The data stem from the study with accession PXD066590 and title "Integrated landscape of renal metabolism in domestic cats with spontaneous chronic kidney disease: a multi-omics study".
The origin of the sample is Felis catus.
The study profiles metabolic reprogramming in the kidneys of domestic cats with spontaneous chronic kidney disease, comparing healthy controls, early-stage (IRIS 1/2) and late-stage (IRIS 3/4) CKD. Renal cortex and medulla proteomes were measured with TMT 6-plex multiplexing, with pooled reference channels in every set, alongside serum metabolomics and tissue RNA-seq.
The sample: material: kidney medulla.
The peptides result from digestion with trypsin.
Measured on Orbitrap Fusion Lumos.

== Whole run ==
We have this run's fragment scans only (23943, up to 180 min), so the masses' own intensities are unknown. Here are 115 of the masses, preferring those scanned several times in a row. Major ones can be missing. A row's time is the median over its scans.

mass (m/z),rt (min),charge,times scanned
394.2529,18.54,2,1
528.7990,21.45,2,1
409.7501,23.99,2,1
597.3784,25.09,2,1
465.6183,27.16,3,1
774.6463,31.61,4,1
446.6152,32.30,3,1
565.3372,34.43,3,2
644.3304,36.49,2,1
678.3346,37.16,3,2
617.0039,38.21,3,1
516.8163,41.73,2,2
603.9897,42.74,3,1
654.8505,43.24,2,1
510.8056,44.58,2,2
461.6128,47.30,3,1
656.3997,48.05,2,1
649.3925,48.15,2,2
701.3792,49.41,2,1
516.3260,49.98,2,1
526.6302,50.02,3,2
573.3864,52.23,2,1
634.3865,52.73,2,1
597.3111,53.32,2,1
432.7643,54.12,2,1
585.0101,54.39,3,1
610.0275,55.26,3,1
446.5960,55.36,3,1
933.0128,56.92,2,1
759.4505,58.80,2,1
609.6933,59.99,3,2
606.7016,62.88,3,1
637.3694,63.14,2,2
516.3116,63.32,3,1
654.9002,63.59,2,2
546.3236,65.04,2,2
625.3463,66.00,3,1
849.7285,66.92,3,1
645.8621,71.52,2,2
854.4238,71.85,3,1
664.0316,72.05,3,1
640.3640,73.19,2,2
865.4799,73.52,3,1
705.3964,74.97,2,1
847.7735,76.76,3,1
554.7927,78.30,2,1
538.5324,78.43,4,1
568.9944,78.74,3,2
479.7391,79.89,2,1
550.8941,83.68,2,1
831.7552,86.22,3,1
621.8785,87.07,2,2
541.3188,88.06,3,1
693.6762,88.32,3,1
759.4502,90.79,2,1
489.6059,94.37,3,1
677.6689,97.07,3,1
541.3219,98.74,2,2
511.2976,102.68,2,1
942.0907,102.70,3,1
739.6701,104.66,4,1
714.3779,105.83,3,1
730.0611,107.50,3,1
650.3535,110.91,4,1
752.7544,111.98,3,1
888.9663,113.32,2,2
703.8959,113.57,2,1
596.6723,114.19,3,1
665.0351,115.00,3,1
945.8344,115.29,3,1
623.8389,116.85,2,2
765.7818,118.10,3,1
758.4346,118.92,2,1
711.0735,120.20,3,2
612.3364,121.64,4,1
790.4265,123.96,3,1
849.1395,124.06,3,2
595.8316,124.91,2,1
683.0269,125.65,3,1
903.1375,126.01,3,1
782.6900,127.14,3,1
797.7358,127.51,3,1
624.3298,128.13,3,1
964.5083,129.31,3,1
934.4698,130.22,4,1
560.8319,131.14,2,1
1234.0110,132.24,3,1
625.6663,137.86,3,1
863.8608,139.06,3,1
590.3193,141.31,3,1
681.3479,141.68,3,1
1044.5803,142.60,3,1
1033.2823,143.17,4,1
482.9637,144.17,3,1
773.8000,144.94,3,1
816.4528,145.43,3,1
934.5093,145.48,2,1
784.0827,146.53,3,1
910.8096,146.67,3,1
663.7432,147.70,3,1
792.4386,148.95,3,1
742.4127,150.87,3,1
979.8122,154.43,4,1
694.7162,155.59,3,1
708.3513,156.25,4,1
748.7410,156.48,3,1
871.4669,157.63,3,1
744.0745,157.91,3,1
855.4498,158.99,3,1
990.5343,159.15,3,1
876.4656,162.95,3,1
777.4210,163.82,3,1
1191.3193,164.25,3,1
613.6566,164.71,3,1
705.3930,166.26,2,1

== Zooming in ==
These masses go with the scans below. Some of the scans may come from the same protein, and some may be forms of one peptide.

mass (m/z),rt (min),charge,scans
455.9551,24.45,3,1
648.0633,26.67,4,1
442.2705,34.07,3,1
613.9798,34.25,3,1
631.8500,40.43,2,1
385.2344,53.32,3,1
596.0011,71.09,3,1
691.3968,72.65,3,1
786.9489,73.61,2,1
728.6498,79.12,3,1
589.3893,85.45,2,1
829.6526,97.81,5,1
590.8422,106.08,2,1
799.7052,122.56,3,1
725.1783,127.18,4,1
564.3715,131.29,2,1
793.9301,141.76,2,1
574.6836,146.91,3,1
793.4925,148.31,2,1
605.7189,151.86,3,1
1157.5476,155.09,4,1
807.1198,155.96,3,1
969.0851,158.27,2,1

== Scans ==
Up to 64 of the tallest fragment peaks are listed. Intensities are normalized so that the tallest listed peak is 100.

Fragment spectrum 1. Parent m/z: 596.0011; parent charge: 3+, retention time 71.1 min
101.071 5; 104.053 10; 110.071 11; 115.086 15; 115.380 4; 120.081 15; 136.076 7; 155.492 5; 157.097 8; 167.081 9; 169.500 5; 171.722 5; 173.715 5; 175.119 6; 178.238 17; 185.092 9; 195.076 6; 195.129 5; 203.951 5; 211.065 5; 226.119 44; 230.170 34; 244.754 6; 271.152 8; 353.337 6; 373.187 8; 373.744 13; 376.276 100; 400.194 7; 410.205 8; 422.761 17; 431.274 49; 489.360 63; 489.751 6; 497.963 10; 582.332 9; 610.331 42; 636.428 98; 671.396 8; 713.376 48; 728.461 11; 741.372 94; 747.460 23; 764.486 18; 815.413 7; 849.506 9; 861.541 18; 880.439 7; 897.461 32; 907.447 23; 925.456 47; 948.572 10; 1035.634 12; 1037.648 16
Putative peptide: NREPLMPSPQFIK(+229.16) (prob. 0.99)
From: Translocase of outer mitochondrial membrane 70 (TOMM70, A0ABI7X7H0)
Annotated peaks: y1 (376.276); y2 (489.360); y3 (636.428); y4 (764.486); y5 (861.541); y5(2+) (431.274); y6 (948.572); b2 (271.152); b3 (400.194); b5 (610.331); b6 (741.372); b8 (925.456); y4-NH3 (747.460); y5-NH3(2+) (422.761); b8-H2O (907.447); a5 (582.332); a6 (713.376); a8 (897.461); internal PS-CO (157.097); internal PS-H2O (167.081); internal PS (185.092); internal PQ (226.119); internal PQF (373.187); internal PSPQ (410.205); imm(Q) (101.071); imm(M) (104.053); imm(F) (120.081); intact tag (230.170)

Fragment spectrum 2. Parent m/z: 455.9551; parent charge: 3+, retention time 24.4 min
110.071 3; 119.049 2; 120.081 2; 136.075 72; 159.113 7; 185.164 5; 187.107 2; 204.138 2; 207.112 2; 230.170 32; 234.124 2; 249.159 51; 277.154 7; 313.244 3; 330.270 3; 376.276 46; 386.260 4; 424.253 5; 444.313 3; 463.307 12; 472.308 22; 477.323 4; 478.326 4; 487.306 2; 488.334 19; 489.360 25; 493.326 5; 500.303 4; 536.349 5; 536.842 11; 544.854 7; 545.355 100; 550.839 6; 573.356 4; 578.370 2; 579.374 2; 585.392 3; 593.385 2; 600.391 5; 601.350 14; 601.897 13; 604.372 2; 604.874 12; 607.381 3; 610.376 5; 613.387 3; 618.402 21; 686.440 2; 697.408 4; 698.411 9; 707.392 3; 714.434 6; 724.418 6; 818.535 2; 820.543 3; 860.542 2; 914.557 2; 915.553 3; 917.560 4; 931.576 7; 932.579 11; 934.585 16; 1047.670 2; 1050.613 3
Putative peptide: YINK(+229.16)EIK(+229.16) (prob. 0.99)
From: Clusterin (CLU, A0ABI7ZKA1)
Annotated peaks: y1 (376.276); y2 (489.360); y3 (618.402); y4(2+) (488.334); y5(2+) (545.355); y6(2+) (601.897); b2 (277.154); y3-H2O (600.391); y5-H2O(2+) (536.349); y5-NH3(2+) (536.842); y6-NH3(2+) (593.385); a2 (249.159); internal NK(+229.16)-CO (444.313); internal NK(+229.16) (472.308); internal K(+229.16)E (487.306); internal INK(+229.16) (585.392); internal NK(+229.16)E (601.350); internal INK(+229.16)E (714.434); imm(Y) (136.075); intact tag (230.170)

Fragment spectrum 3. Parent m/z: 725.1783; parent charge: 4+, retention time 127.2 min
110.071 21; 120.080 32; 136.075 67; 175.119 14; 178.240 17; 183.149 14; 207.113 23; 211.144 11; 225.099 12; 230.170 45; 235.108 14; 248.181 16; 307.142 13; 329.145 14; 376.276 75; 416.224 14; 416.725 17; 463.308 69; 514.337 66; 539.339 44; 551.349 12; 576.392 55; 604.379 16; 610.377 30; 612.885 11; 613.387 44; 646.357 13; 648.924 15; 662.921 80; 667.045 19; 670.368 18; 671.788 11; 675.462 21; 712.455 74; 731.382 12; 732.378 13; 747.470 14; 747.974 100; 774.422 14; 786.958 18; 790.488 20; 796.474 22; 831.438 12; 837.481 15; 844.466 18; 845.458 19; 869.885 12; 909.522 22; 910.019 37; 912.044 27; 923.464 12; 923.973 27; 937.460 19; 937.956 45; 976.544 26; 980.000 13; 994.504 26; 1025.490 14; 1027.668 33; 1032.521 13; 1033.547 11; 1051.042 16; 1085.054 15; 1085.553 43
Putative peptide: (+229.16)-K(+229.16)QNVVPTVVAVGGDVDADVLSK(+229.16) (prob. 0.99)
From: VWFA domain-containing protein (COL6A2, A0ABI8AFK9)
Annotated peaks: y1 (376.276); y2 (463.308); y3 (576.392); y4 (675.462); y5 (790.488); y7 (976.544); b5 (1027.668); b5(2+) (514.337); b7(2+) (613.387); b8(2+) (662.921); b9(2+) (712.455); b10(2+) (747.974); b14(2+) (912.044); b7-H2O(2+) (604.379); internal VGGD (329.145); intact tag (230.170)

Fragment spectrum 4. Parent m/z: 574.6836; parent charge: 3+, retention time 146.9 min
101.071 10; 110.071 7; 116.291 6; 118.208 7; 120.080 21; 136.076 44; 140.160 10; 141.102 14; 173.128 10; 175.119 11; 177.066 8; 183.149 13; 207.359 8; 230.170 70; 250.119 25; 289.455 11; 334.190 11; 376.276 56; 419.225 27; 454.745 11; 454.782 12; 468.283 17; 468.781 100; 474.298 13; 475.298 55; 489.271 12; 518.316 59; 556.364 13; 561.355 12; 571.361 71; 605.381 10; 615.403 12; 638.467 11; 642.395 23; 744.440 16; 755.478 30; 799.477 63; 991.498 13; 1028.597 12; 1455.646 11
Putative peptide: (+229.16)-VLELDPALAPIVSR (prob. 0.90)
From: peptidylprolyl isomerase (AIP, A0ABI7YWV5)
Annotated peaks: y1 (175.119); y4 (474.298); y6 (642.395); y7 (755.478); b3 (571.361); b5 (799.477); intact tag (230.170)

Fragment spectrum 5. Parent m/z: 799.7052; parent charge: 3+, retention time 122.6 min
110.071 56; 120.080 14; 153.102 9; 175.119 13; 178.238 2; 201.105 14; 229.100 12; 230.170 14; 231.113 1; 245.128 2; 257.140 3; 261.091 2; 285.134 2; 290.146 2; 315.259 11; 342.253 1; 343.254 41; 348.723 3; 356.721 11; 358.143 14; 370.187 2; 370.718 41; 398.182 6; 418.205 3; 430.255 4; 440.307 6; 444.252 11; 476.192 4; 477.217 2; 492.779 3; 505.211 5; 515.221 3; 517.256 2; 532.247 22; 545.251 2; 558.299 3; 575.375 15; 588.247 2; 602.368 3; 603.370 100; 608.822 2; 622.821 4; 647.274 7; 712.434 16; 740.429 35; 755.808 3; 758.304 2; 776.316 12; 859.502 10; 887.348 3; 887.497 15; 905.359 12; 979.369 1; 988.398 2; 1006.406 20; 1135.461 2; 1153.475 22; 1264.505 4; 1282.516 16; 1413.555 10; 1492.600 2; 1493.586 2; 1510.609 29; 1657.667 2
Putative peptide: (+229.16)-IPYHFPMEFTEEDNQDR (prob. 0.99)
From: Clusterin (CLU, A0ABI7ZKA1)
Annotated peaks: y1 (175.119); y2 (290.146); y3 (418.205); y4 (532.247); y5 (647.274); y6 (776.316); y7 (905.359); y8 (1006.406); y9 (1153.475); y10 (1282.516); y11 (1413.555); y12 (1510.609); y12(2+) (755.808); y13 (1657.667); b1 (343.254); b2 (440.307); b3 (603.370); b4 (740.429); b4(2+) (370.718); b5 (887.497); b5(2+) (444.252); b6(2+) (492.779); b7(2+) (558.299); b8(2+) (622.821); y4-NH3 (515.221); y6-H2O (758.304); y7-H2O (887.348); y8-H2O (988.398); y9-H2O (1135.461); y10-H2O (1264.505); y12-H2O (1492.600); y12-NH3 (1493.586); a1 (315.259); a3 (575.375); a4 (712.434); a5 (859.502); internal PM-CO (201.105); internal PM (229.100); internal FP (245.128); internal HF-CO (257.140); internal ME (261.091); internal HF (285.134); internal PME (358.143); internal PYH (398.182); internal FPME (505.211); internal PYHF (545.251); imm(H) (110.071); imm(F) (120.080); intact tag (230.170)

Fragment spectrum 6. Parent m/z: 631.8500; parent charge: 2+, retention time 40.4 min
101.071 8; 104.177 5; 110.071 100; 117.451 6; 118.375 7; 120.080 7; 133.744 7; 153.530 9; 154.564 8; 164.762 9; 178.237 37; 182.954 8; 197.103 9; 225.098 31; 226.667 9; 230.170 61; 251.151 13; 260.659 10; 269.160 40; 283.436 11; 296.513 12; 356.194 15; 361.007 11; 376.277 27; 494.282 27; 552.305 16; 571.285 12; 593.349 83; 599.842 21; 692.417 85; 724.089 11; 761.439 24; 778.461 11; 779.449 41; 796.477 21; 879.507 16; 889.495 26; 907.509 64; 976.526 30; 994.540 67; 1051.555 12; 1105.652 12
Putative peptide: (+229.16)-TYVVSQSHL (prob. 0.99)
From: Acyl-coenzyme A diphosphatase NUDT19 (NUDT19, A0ABI7W7I0)
Annotated peaks: y2 (269.160); y3 (356.194); y5 (571.285); b2 (494.282); b3 (593.349); b4 (692.417); b5 (779.449); b6 (907.509); b7 (994.540); y2-H2O (251.151); b5-H2O (761.439); b6-H2O (889.495); b7-H2O (976.526); internal SH-CO (197.103); internal SH (225.098); imm(Q) (101.071); imm(H) (110.071); intact tag (230.170)

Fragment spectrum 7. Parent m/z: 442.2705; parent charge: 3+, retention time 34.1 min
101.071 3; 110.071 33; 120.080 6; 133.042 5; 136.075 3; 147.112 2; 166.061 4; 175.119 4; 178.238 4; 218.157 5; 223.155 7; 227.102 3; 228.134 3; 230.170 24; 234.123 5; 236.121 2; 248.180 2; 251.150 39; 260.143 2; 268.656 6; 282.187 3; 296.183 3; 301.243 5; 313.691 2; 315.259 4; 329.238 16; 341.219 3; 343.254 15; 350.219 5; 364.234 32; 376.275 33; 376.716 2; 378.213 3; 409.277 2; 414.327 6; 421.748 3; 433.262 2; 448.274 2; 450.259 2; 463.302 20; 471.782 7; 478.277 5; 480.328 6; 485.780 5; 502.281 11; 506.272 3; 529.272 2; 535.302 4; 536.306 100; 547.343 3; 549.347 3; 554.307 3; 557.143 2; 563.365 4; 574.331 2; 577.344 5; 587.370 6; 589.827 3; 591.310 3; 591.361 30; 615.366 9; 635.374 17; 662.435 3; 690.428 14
Putative peptide: LHIVQVVC(+57.02)K(+229.16) (prob. 0.99)
From: Chloride intracellular channel protein (CLIC1, A0ABI7Y7D5)
Annotated peaks: y1 (376.275); y2 (536.306); y2(2+) (268.656); y3 (635.374); b2 (251.150); b3 (364.234); b4 (463.302); b5 (591.361); b5(2+) (296.183); b6 (690.428); y2-NH3(2+) (260.143); b5-NH3 (574.331); a2 (223.155); a5 (563.365); a6 (662.435); internal VQ (228.134); internal IVQ (341.219); internal HIV (350.219); internal HIVQ (478.277); imm(Q) (101.071); imm(H) (110.071); imm(C(cam)) (133.042); intact tag (230.170)

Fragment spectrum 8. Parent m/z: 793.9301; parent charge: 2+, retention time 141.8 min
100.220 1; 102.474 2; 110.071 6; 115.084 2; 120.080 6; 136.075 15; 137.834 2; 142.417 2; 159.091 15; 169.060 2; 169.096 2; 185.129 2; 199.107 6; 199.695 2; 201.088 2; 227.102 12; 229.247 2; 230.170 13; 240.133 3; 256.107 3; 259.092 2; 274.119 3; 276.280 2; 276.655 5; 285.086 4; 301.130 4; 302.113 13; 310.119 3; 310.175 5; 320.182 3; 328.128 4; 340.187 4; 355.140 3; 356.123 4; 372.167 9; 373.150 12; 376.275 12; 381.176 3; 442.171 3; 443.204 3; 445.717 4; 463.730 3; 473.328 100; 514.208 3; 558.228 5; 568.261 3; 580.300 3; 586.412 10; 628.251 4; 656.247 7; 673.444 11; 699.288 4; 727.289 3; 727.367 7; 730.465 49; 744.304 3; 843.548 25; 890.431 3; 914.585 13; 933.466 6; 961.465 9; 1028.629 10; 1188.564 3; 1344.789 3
Putative peptide: WDAWNALGSLPK(+229.16) (prob. 0.99)
From: Enoyl-CoA delta isomerase 2 (ECI2, A0ABI8A1W1)
Annotated peaks: y1 (376.275); y2 (473.328); y3 (586.412); y4 (673.444); y5 (730.465); y6 (843.548); y7 (914.585); y8 (1028.629); b2 (302.113); b3 (373.150); b6 (744.304); b3-H2O (355.140); b5-NH3 (656.247); b6-NH3 (727.289); a2 (274.119); internal AL (185.129); internal WN (301.130); internal AWN (372.167); internal AWNA (443.204); imm(W) (159.091); intact tag (230.170)

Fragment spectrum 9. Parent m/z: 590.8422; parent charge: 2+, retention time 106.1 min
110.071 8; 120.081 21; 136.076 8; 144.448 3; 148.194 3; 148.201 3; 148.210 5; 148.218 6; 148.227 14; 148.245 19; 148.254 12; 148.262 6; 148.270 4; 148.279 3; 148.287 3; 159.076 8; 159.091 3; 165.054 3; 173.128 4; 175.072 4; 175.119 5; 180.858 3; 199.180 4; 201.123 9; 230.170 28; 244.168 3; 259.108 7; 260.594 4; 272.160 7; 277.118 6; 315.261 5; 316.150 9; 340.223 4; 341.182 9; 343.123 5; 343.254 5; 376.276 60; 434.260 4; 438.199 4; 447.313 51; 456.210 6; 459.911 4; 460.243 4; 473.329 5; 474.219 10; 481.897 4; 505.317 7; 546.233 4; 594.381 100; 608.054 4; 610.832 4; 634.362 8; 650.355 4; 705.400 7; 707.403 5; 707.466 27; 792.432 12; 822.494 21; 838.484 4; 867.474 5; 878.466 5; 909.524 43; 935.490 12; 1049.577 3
Putative peptide: TGISDIFAK(+229.16) (prob. 0.99)
From: Nucleolin (NCL, A0ABI7ZIZ4)
Annotated peaks: y1 (376.276); y2 (447.313); y3 (594.381); y4 (707.466); y5 (822.494); y6 (909.524); b2 (159.076); b3 (272.160); b5 (474.219); b4-H2O (341.182); b5-H2O (456.210); a3 (244.168); internal IS-CO (173.128); internal IS (201.123); internal ISD (316.150); imm(F) (120.081); intact tag (230.170)

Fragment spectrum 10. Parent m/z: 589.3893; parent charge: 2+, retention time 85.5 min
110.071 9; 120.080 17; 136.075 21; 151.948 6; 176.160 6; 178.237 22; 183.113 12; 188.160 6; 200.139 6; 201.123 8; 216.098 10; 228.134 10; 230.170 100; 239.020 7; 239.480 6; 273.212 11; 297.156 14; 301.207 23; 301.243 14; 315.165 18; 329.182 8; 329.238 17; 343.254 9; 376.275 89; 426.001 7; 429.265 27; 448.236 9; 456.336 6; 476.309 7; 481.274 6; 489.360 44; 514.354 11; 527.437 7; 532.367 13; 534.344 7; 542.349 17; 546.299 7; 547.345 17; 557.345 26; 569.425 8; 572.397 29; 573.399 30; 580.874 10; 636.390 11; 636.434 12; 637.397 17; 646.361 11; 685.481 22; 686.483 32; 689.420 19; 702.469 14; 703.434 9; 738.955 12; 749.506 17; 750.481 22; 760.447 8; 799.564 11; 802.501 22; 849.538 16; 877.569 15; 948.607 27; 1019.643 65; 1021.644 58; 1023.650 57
Putative peptide: (+229.16)-VFAVGVK(+229.16) (prob. 0.95)
From: Collagen type VI alpha 3 chain (COL6A3, A0ABI7X184)
Annotated peaks: y1 (376.275); y3 (532.367); y5 (702.469); y6 (849.538); b1 (329.238); b2 (476.309); b3 (547.345); b5 (703.434); b6 (802.501); y3-H2O (514.354); a1 (301.243); prec-NH3(2+) (580.874); internal AVG (228.134); imm(F) (120.080); intact tag (230.170)

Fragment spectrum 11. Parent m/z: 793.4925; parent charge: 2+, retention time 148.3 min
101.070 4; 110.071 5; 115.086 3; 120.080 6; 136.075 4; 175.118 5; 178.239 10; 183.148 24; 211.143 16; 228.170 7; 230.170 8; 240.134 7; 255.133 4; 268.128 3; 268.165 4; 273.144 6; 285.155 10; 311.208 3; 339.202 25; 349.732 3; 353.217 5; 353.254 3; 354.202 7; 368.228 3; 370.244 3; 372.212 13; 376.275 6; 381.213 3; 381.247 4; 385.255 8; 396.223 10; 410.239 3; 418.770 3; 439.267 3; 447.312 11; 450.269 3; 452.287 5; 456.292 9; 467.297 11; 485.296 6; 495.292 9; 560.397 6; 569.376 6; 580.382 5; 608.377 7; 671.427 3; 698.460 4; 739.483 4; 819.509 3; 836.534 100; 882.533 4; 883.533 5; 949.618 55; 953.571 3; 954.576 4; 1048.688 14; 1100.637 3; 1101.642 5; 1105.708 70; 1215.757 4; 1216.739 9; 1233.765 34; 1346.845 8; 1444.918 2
Putative peptide: AAPLQGVLPGLLAPLR (prob. 0.99)
From: Collagen type VI alpha 3 chain (COL6A3, A0ABI7X184)
Annotated peaks: y1 (175.118); y3 (385.255); y4 (456.292); y5 (569.376); y7 (739.483); y8 (836.534); y8(2+) (418.770); y9 (949.618); y10 (1048.688); y11 (1105.708); y12 (1233.765); y13 (1346.845); b3 (240.134); b4 (353.217); y3-NH3 (368.228); y4-NH3 (439.267); y8-NH3 (819.509); y12-NH3 (1216.739); a2 (115.086); internal PL-CO (183.148); internal PL (211.143); internal LPG (268.165); internal QGV (285.155); internal PLQ (339.202); internal LPGL (381.247); internal PLQG (396.223); internal APLQ (410.239); internal PGLLA (452.287); internal PLQGV (495.292); internal PLQGVL (608.377); imm(Q) (101.070)

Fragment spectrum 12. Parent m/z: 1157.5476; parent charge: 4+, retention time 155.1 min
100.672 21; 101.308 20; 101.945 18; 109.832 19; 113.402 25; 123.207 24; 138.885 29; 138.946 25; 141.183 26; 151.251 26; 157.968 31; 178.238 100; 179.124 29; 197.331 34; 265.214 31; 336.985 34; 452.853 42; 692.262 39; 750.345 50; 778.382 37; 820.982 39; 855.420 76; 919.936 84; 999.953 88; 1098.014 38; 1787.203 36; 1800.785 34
Putative peptide: (+229.16)-DK(+229.16)C(+57.02)PC(+57.02)C(+57.02)YGPLEC(+57.02)PVFPTELAFALDTSEGVTQDTFSR at M+1 (prob. 0.60)
From: Collagen type VI alpha 3 chain (COL6A3, A0ABI7X184), if the peptide is right
Annotated peaks: b8(2+) (750.345); b10(2+) (855.420); b11(2+) (919.936); b12(2+) (999.953); b14(2+) (1098.014)

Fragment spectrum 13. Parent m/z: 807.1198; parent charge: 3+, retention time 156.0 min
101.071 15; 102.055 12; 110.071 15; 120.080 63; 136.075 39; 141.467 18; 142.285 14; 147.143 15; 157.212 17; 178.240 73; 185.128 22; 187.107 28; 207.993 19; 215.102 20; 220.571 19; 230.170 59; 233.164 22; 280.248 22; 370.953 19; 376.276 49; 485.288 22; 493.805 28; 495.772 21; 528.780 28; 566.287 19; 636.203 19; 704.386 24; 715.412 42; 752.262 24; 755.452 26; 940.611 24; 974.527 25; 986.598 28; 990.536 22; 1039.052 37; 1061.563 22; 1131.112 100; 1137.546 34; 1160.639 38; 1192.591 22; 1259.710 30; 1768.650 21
Putative peptide: (+229.16)-IEEFLEAVLC(+57.02)PPRYPK(+229.16) (prob. 0.90)
From: Chloride intracellular channel protein (CLIC1, A0ABI7Y7D5)
Annotated peaks: y1 (376.276); y6 (986.598); y6(2+) (493.805); y8 (1259.710); y10(2+) (715.412); y14(2+) (974.527); y15(2+) (1039.052); b6 (990.536); b7 (1061.563); b8 (1160.639); y6-NH3(2+) (485.288); imm(E) (102.055); imm(F) (120.080); imm(Y) (136.075); intact tag (230.170)

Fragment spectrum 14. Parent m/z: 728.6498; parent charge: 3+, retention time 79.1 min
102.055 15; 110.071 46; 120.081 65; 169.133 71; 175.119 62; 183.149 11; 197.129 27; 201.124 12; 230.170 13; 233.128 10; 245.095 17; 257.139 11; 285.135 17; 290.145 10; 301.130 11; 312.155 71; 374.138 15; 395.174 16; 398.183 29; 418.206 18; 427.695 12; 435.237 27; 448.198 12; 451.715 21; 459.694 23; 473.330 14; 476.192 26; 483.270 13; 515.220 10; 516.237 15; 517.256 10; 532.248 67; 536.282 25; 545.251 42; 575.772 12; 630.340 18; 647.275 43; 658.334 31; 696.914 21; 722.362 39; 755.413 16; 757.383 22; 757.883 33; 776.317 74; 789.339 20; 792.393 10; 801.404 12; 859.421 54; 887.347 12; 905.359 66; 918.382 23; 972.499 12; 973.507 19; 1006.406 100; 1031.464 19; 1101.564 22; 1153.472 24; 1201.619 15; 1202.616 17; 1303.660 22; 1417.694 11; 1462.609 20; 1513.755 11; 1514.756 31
Compared with scan 5, the neutral mass is about 213.17 Da lighter. The peaks in common include that scan's y2, y3, y4, y5, y6, y7, y8 and y9. Shifted by that mass, divided by the ion's charge: that scan's b7(2+) to 451.715, b8(2+) to 516.237.
Putative peptide: IPYHFPM(+15.99)EFTEEDNQDR (prob. 0.95)
From: Clusterin (CLU, A0ABI7ZKA1)
Annotated peaks: y1 (175.119); y2 (290.145); y3 (418.206); y4 (532.248); y5 (647.275); y6 (776.317); y7 (905.359); y8 (1006.406); y9 (1153.472); b5 (658.334); b7(2+) (451.715); b8 (1031.464); b8(2+) (516.237); y4-NH3 (515.220); y7-H2O (887.347); y12-CH4SO (1462.609); a2 (183.149); a5 (630.340); internal PM(+15.99) (245.095); internal HF-CO (257.139); internal HF (285.135); internal YH (301.130); internal PM(+15.99)E (374.138); internal PYH (398.183); internal YHF (448.198); internal PYHF (545.251); internal PYHFPM(+15.99) (789.339); imm(E) (102.055); imm(H) (110.071); imm(F) (120.081)

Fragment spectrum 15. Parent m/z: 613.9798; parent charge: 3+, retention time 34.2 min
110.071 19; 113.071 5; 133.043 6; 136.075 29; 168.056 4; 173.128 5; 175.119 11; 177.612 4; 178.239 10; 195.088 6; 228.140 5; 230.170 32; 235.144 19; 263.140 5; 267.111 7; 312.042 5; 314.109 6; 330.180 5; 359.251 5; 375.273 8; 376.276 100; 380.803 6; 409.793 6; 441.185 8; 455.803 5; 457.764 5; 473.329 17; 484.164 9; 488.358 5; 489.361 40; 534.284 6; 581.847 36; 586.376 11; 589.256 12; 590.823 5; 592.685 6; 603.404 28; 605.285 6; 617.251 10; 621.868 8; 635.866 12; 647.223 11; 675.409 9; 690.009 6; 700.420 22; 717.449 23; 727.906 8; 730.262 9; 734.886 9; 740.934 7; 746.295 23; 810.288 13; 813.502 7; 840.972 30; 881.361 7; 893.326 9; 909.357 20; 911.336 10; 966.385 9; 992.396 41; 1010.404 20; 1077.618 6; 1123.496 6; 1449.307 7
Putative peptide: VYC(+57.02)GHEYTINNLK(+229.16) (prob. 0.99)
From: Hydroxyacylglutathione hydrolase, mitochondrial (IGFALS, A0ABI7WDT4)
Annotated peaks: y1 (376.276); y2 (489.361); y3 (603.404); y4 (717.449); b2 (263.140); b5 (617.251); b6 (746.295); b7 (909.357); b8 (1010.404); b9 (1123.496); y1-NH3 (359.251); y3-NH3 (586.376); y4-NH3 (700.420); y5-NH3 (813.502); y7-NH3 (1077.618); b8-H2O (992.396); a2 (235.144); a5 (589.256); a7 (881.361); internal GH (195.088); internal HE (267.111); internal C(+57.02)GHE (484.164); imm(H) (110.071); imm(C(cam)) (133.043); imm(Y) (136.075); intact tag (230.170)

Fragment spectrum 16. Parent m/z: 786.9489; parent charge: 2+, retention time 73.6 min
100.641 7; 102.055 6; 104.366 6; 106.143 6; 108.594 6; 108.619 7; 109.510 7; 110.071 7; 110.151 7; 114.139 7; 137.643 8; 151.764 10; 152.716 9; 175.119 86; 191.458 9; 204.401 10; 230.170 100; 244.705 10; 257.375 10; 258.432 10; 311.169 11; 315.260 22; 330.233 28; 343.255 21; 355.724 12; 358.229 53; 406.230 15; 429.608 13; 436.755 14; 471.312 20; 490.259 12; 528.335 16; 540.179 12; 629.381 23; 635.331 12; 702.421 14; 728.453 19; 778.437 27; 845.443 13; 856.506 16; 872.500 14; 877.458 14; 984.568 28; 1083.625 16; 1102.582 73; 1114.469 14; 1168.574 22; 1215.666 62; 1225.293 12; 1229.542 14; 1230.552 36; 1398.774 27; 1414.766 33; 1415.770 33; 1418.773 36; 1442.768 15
Putative peptide: (+229.16)-QLGTVQQVISDR (prob. 0.99)
From: Collagen type VI alpha 3 chain (COL6A3, A0ABI7X184)
Annotated peaks: y1 (175.119); y4 (490.259); y7 (845.443); y10 (1102.582); y11 (1215.666); b1 (358.229); b2 (471.312); b3 (528.335); b4 (629.381); b5 (728.453); b6 (856.506); b7 (984.568); b8 (1083.625); b11 (1398.774); a1 (330.233); prec-NH3(2+) (778.437); intact tag (230.170)

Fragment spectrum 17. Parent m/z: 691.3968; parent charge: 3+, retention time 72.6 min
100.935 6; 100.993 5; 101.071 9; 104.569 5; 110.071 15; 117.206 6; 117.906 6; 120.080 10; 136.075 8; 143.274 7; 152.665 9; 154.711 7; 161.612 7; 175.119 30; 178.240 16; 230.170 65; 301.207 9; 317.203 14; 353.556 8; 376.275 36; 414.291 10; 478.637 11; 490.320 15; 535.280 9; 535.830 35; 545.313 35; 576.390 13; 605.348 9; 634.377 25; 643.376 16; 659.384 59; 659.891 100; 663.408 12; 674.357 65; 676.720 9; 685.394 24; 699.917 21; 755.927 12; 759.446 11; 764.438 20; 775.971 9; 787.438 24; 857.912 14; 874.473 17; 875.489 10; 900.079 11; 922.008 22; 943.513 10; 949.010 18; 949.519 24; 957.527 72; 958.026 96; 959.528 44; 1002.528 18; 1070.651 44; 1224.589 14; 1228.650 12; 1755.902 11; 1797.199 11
Putative peptide: (+229.16)-SLDEISQPAQELK(+229.16)R (prob. 0.99)
From: Collagen type VI alpha 3 chain (COL6A3, A0ABI7X184)
Annotated peaks: y1 (175.119); y7 (1070.651); y7(2+) (535.830); y9(2+) (643.376); y10(2+) (699.917); y11(2+) (764.438); b1 (317.203); b3 (545.313); b4 (674.357); b5 (787.438); b6 (874.473); b7 (1002.528); y11-NH3(2+) (755.927); a5 (759.446); prec-H2O(3+) (685.394); imm(Q) (101.071); intact tag (230.170)

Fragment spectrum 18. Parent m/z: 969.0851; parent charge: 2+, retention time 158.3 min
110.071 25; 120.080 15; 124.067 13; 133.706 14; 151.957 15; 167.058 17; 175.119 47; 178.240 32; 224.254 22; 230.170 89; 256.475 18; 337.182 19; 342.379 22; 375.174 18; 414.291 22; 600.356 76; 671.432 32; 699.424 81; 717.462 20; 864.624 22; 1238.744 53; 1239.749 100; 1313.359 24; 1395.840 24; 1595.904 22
Putative peptide: (+229.16)-IAEGVPQLLIVLTADR (prob. 0.90)
From: Collagen type VI alpha 3 chain (COL6A3, A0ABI7X184)
Annotated peaks: y1 (175.119); y11 (1238.744); b2 (414.291); b4 (600.356); b5 (699.424); a5 (671.432); intact tag (230.170)

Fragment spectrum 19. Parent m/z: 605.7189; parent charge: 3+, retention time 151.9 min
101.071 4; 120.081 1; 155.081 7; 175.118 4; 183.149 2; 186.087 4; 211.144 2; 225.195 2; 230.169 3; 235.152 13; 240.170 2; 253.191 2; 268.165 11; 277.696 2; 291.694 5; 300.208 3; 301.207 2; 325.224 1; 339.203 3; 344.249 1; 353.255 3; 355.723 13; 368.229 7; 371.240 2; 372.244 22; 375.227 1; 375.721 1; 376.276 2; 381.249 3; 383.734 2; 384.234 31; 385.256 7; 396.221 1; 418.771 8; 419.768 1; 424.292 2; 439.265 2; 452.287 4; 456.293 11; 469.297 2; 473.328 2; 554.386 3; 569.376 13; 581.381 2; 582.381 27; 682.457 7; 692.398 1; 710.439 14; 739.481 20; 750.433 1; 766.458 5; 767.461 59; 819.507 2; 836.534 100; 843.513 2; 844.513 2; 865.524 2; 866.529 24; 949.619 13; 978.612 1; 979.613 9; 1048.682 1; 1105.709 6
Relative to scan 11, the neutral mass is about 229.16 Da heavier. Recurring here: scan 11's y4, y5, y7, y8, y8(2+), y9, y10 and y11. Moved by the same mass: scan 11's b3 to 469.297, b4 to 582.381.
Putative peptide: (+229.16)-AAPLQGVLPGLLAPLR (prob. 0.99)
From: Collagen type VI alpha 3 chain (COL6A3, A0ABI7X184)
Annotated peaks: y1 (175.118); y3 (385.256); y4 (456.293); y5 (569.376); y6 (682.457); y7 (739.481); y8 (836.534); y8(2+) (418.771); y9 (949.619); y10 (1048.682); y11 (1105.709); b1 (301.207); b2 (372.244); b3 (469.297); b4 (582.381); b5 (710.439); b6 (767.461); b7 (866.529); b8 (979.613); y3-NH3 (368.229); y4-NH3 (439.265); y8-NH3 (819.507); b6-NH3 (750.433); a2 (344.249); a4 (554.386); internal PG (155.081); internal PL-CO (183.149); internal QG (186.087); internal PL (211.144); internal LPG (268.165); internal PLQ (339.203); internal LPGL (381.249); internal PLQG (396.221); internal PGLLA (452.287); imm(Q) (101.071); intact tag (230.169)

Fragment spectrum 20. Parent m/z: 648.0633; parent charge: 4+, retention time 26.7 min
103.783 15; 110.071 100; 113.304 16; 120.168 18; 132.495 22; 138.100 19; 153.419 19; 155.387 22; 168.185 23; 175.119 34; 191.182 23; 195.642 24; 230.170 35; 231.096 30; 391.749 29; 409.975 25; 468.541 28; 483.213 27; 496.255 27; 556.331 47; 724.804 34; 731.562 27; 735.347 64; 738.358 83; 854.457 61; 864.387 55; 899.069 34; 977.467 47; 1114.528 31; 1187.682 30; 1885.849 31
Putative peptide: (+229.16)-ASPAPGSGHPDGSGAHLEMNSLDR (prob. 0.90)
From: Translocase of outer mitochondrial membrane 70 (TOMM70, A0ABI7X7H0)
Annotated peaks: y1 (175.119); y6 (735.347); y7 (864.387); y8 (977.467); y9 (1114.528); b4 (556.331); b8 (854.457); b9(2+) (496.255); b15(2+) (738.358); imm(H) (110.071); intact tag (230.170)

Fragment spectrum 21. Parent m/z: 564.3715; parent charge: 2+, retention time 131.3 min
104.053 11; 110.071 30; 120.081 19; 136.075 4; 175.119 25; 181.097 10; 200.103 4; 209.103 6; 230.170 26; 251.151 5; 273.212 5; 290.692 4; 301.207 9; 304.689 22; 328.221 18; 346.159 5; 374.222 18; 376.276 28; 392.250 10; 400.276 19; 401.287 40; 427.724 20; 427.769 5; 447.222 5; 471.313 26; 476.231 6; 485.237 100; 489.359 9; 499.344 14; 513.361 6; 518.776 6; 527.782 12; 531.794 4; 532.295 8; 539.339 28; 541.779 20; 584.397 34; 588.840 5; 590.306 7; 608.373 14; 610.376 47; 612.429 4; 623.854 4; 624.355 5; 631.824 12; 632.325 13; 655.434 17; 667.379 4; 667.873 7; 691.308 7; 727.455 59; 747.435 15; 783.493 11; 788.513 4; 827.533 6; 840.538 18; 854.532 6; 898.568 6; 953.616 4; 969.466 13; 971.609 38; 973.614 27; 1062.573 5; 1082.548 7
Putative peptide: (+229.16)-AVVLDLLR (prob. 0.99)
From: acetyl-CoA carboxylase (ACACB, A0ABI8AE72)
Annotated peaks: y1 (175.119); y3 (401.287); y7 (827.533); b1 (301.207); b2 (400.276); b3 (499.344); b4 (612.429); b5 (727.455); b6 (840.538); b7 (953.616); a1 (273.212); intact tag (230.170)

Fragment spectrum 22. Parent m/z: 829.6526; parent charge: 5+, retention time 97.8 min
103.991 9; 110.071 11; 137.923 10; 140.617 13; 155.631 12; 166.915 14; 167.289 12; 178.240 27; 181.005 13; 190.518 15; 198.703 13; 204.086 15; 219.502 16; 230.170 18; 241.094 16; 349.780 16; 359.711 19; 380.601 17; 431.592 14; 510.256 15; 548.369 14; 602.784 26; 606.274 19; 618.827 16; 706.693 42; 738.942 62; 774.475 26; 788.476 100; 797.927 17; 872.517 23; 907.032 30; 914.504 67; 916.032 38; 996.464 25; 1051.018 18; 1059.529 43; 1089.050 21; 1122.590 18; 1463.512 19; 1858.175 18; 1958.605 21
Putative peptide: RVEIQVPK(+229.16)PAEVPASPVPPQTLENSEHAPVSQLQSR (prob. 0.60)
From: Septin-type G domain-containing protein (SEPTIN9, A0ABI8A1R4), if the peptide is right
Annotated peaks: y8 (914.504); y10 (1122.590); y19(2+) (1059.529); y19(3+) (706.693); b11(2+) (738.942); b12(2+) (788.476); b14(2+) (872.517); b15(2+) (916.032); y19-NH3(2+) (1051.018); b15-H2O(2+) (907.032); imm(H) (110.071); intact tag (230.170)

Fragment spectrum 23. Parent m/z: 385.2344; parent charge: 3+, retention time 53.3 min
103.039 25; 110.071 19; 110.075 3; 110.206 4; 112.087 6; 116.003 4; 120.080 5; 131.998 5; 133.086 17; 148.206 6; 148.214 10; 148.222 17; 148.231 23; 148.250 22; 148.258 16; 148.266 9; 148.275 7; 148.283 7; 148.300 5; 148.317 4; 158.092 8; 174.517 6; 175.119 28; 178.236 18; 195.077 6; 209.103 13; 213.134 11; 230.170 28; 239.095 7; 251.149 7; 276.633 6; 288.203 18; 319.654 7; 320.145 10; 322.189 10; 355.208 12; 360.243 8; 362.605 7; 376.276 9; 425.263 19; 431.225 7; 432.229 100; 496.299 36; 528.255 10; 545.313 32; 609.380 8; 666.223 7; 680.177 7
Putative peptide: (+229.16)-SDLLAHLR (prob. 0.99)
From: Collagen type VI alpha 3 chain (COL6A3, A0ABI7X184)
Annotated peaks: y1 (175.119); y2 (288.203); y3 (425.263); y3(2+) (213.134); y4 (496.299); y5 (609.380); b2 (432.229); b3 (545.313); y1-NH3 (158.092); internal AH (209.103); internal HL (251.149); internal LAH (322.189); imm(H) (110.071); imm(R-NH3) (112.087); intact tag (230.170)

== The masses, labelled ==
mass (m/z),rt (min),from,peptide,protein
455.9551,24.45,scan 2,YINK(+229.16)EIK(+229.16),CLU
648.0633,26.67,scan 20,(+229.16)-ASPAPGSGHPDGSGAHLEMNSLDR,TOMM70
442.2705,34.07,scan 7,LHIVQVVC(+57.02)K(+229.16),CLIC1
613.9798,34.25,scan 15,VYC(+57.02)GHEYTINNLK(+229.16),IGFALS
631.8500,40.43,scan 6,(+229.16)-TYVVSQSHL,NUDT19
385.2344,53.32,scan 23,(+229.16)-SDLLAHLR,COL6A3
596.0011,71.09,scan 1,NREPLMPSPQFIK(+229.16),TOMM70
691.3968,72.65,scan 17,(+229.16)-SLDEISQPAQELK(+229.16)R,COL6A3
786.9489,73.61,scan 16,(+229.16)-QLGTVQQVISDR,COL6A3
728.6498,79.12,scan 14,IPYHFPM(+15.99)EFTEEDNQDR,CLU
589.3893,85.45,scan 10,(+229.16)-VFAVGVK(+229.16),COL6A3
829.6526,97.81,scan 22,RVEIQVPK(+229.16)PAEVPASPVPPQTLENSEHAPVSQLQSR (uncertain),"SEPTIN9, if the peptide is right"
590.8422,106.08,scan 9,TGISDIFAK(+229.16),NCL
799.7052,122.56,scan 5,(+229.16)-IPYHFPMEFTEEDNQDR,CLU
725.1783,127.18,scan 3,(+229.16)-K(+229.16)QNVVPTVVAVGGDVDADVLSK(+229.16),COL6A2
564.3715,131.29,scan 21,(+229.16)-AVVLDLLR,ACACB
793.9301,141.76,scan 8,WDAWNALGSLPK(+229.16),ECI2
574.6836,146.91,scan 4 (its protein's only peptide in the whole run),(+229.16)-VLELDPALAPIVSR,AIP (rests on one peptide)
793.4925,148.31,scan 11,AAPLQGVLPGLLAPLR,COL6A3
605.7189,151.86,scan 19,(+229.16)-AAPLQGVLPGLLAPLR,COL6A3
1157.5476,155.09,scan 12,(+229.16)-DK(+229.16)C(+57.02)PC(+57.02)C(+57.02)YGPLEC(+57.02)PVFPTELAFALDTSEGVTQDTFSR at M+1 (uncertain),"COL6A3, if the peptide is right"
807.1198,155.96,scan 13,(+229.16)-IEEFLEAVLC(+57.02)PPRYPK(+229.16),CLIC1
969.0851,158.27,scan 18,(+229.16)-IAEGVPQLLIVLTADR,COL6A3

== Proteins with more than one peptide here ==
- Scans 1 and 20: 2 peptides of Translocase of outer mitochondrial membrane 70 (TOMM70, A0ABI7X7H0). These scans cover residues 91-114 and 247-259 of its 609 residues.
- Scans 2, 5 and 14: 2 peptides of Clusterin (CLU, A0ABI7ZKA1). These scans cover residues 51-57 and 275-291 of its 458 residues.
- Scans 7 and 13: 2 peptides of Chloride intracellular channel protein (CLIC1, A0ABI7Y7D5). These scans cover residues 69-84 and 173-181 of its 230 residues.
- Scans 10, 11, 16, 17, 18, 19 and 23: 6 peptides of Collagen type VI alpha 3 chain (COL6A3, A0ABI7X184). These scans cover residues 355-368, 404-419, 494-501, 922-937, 987-998 and 1567-1573 of its 2972 residues. Scan 12 may belong here too.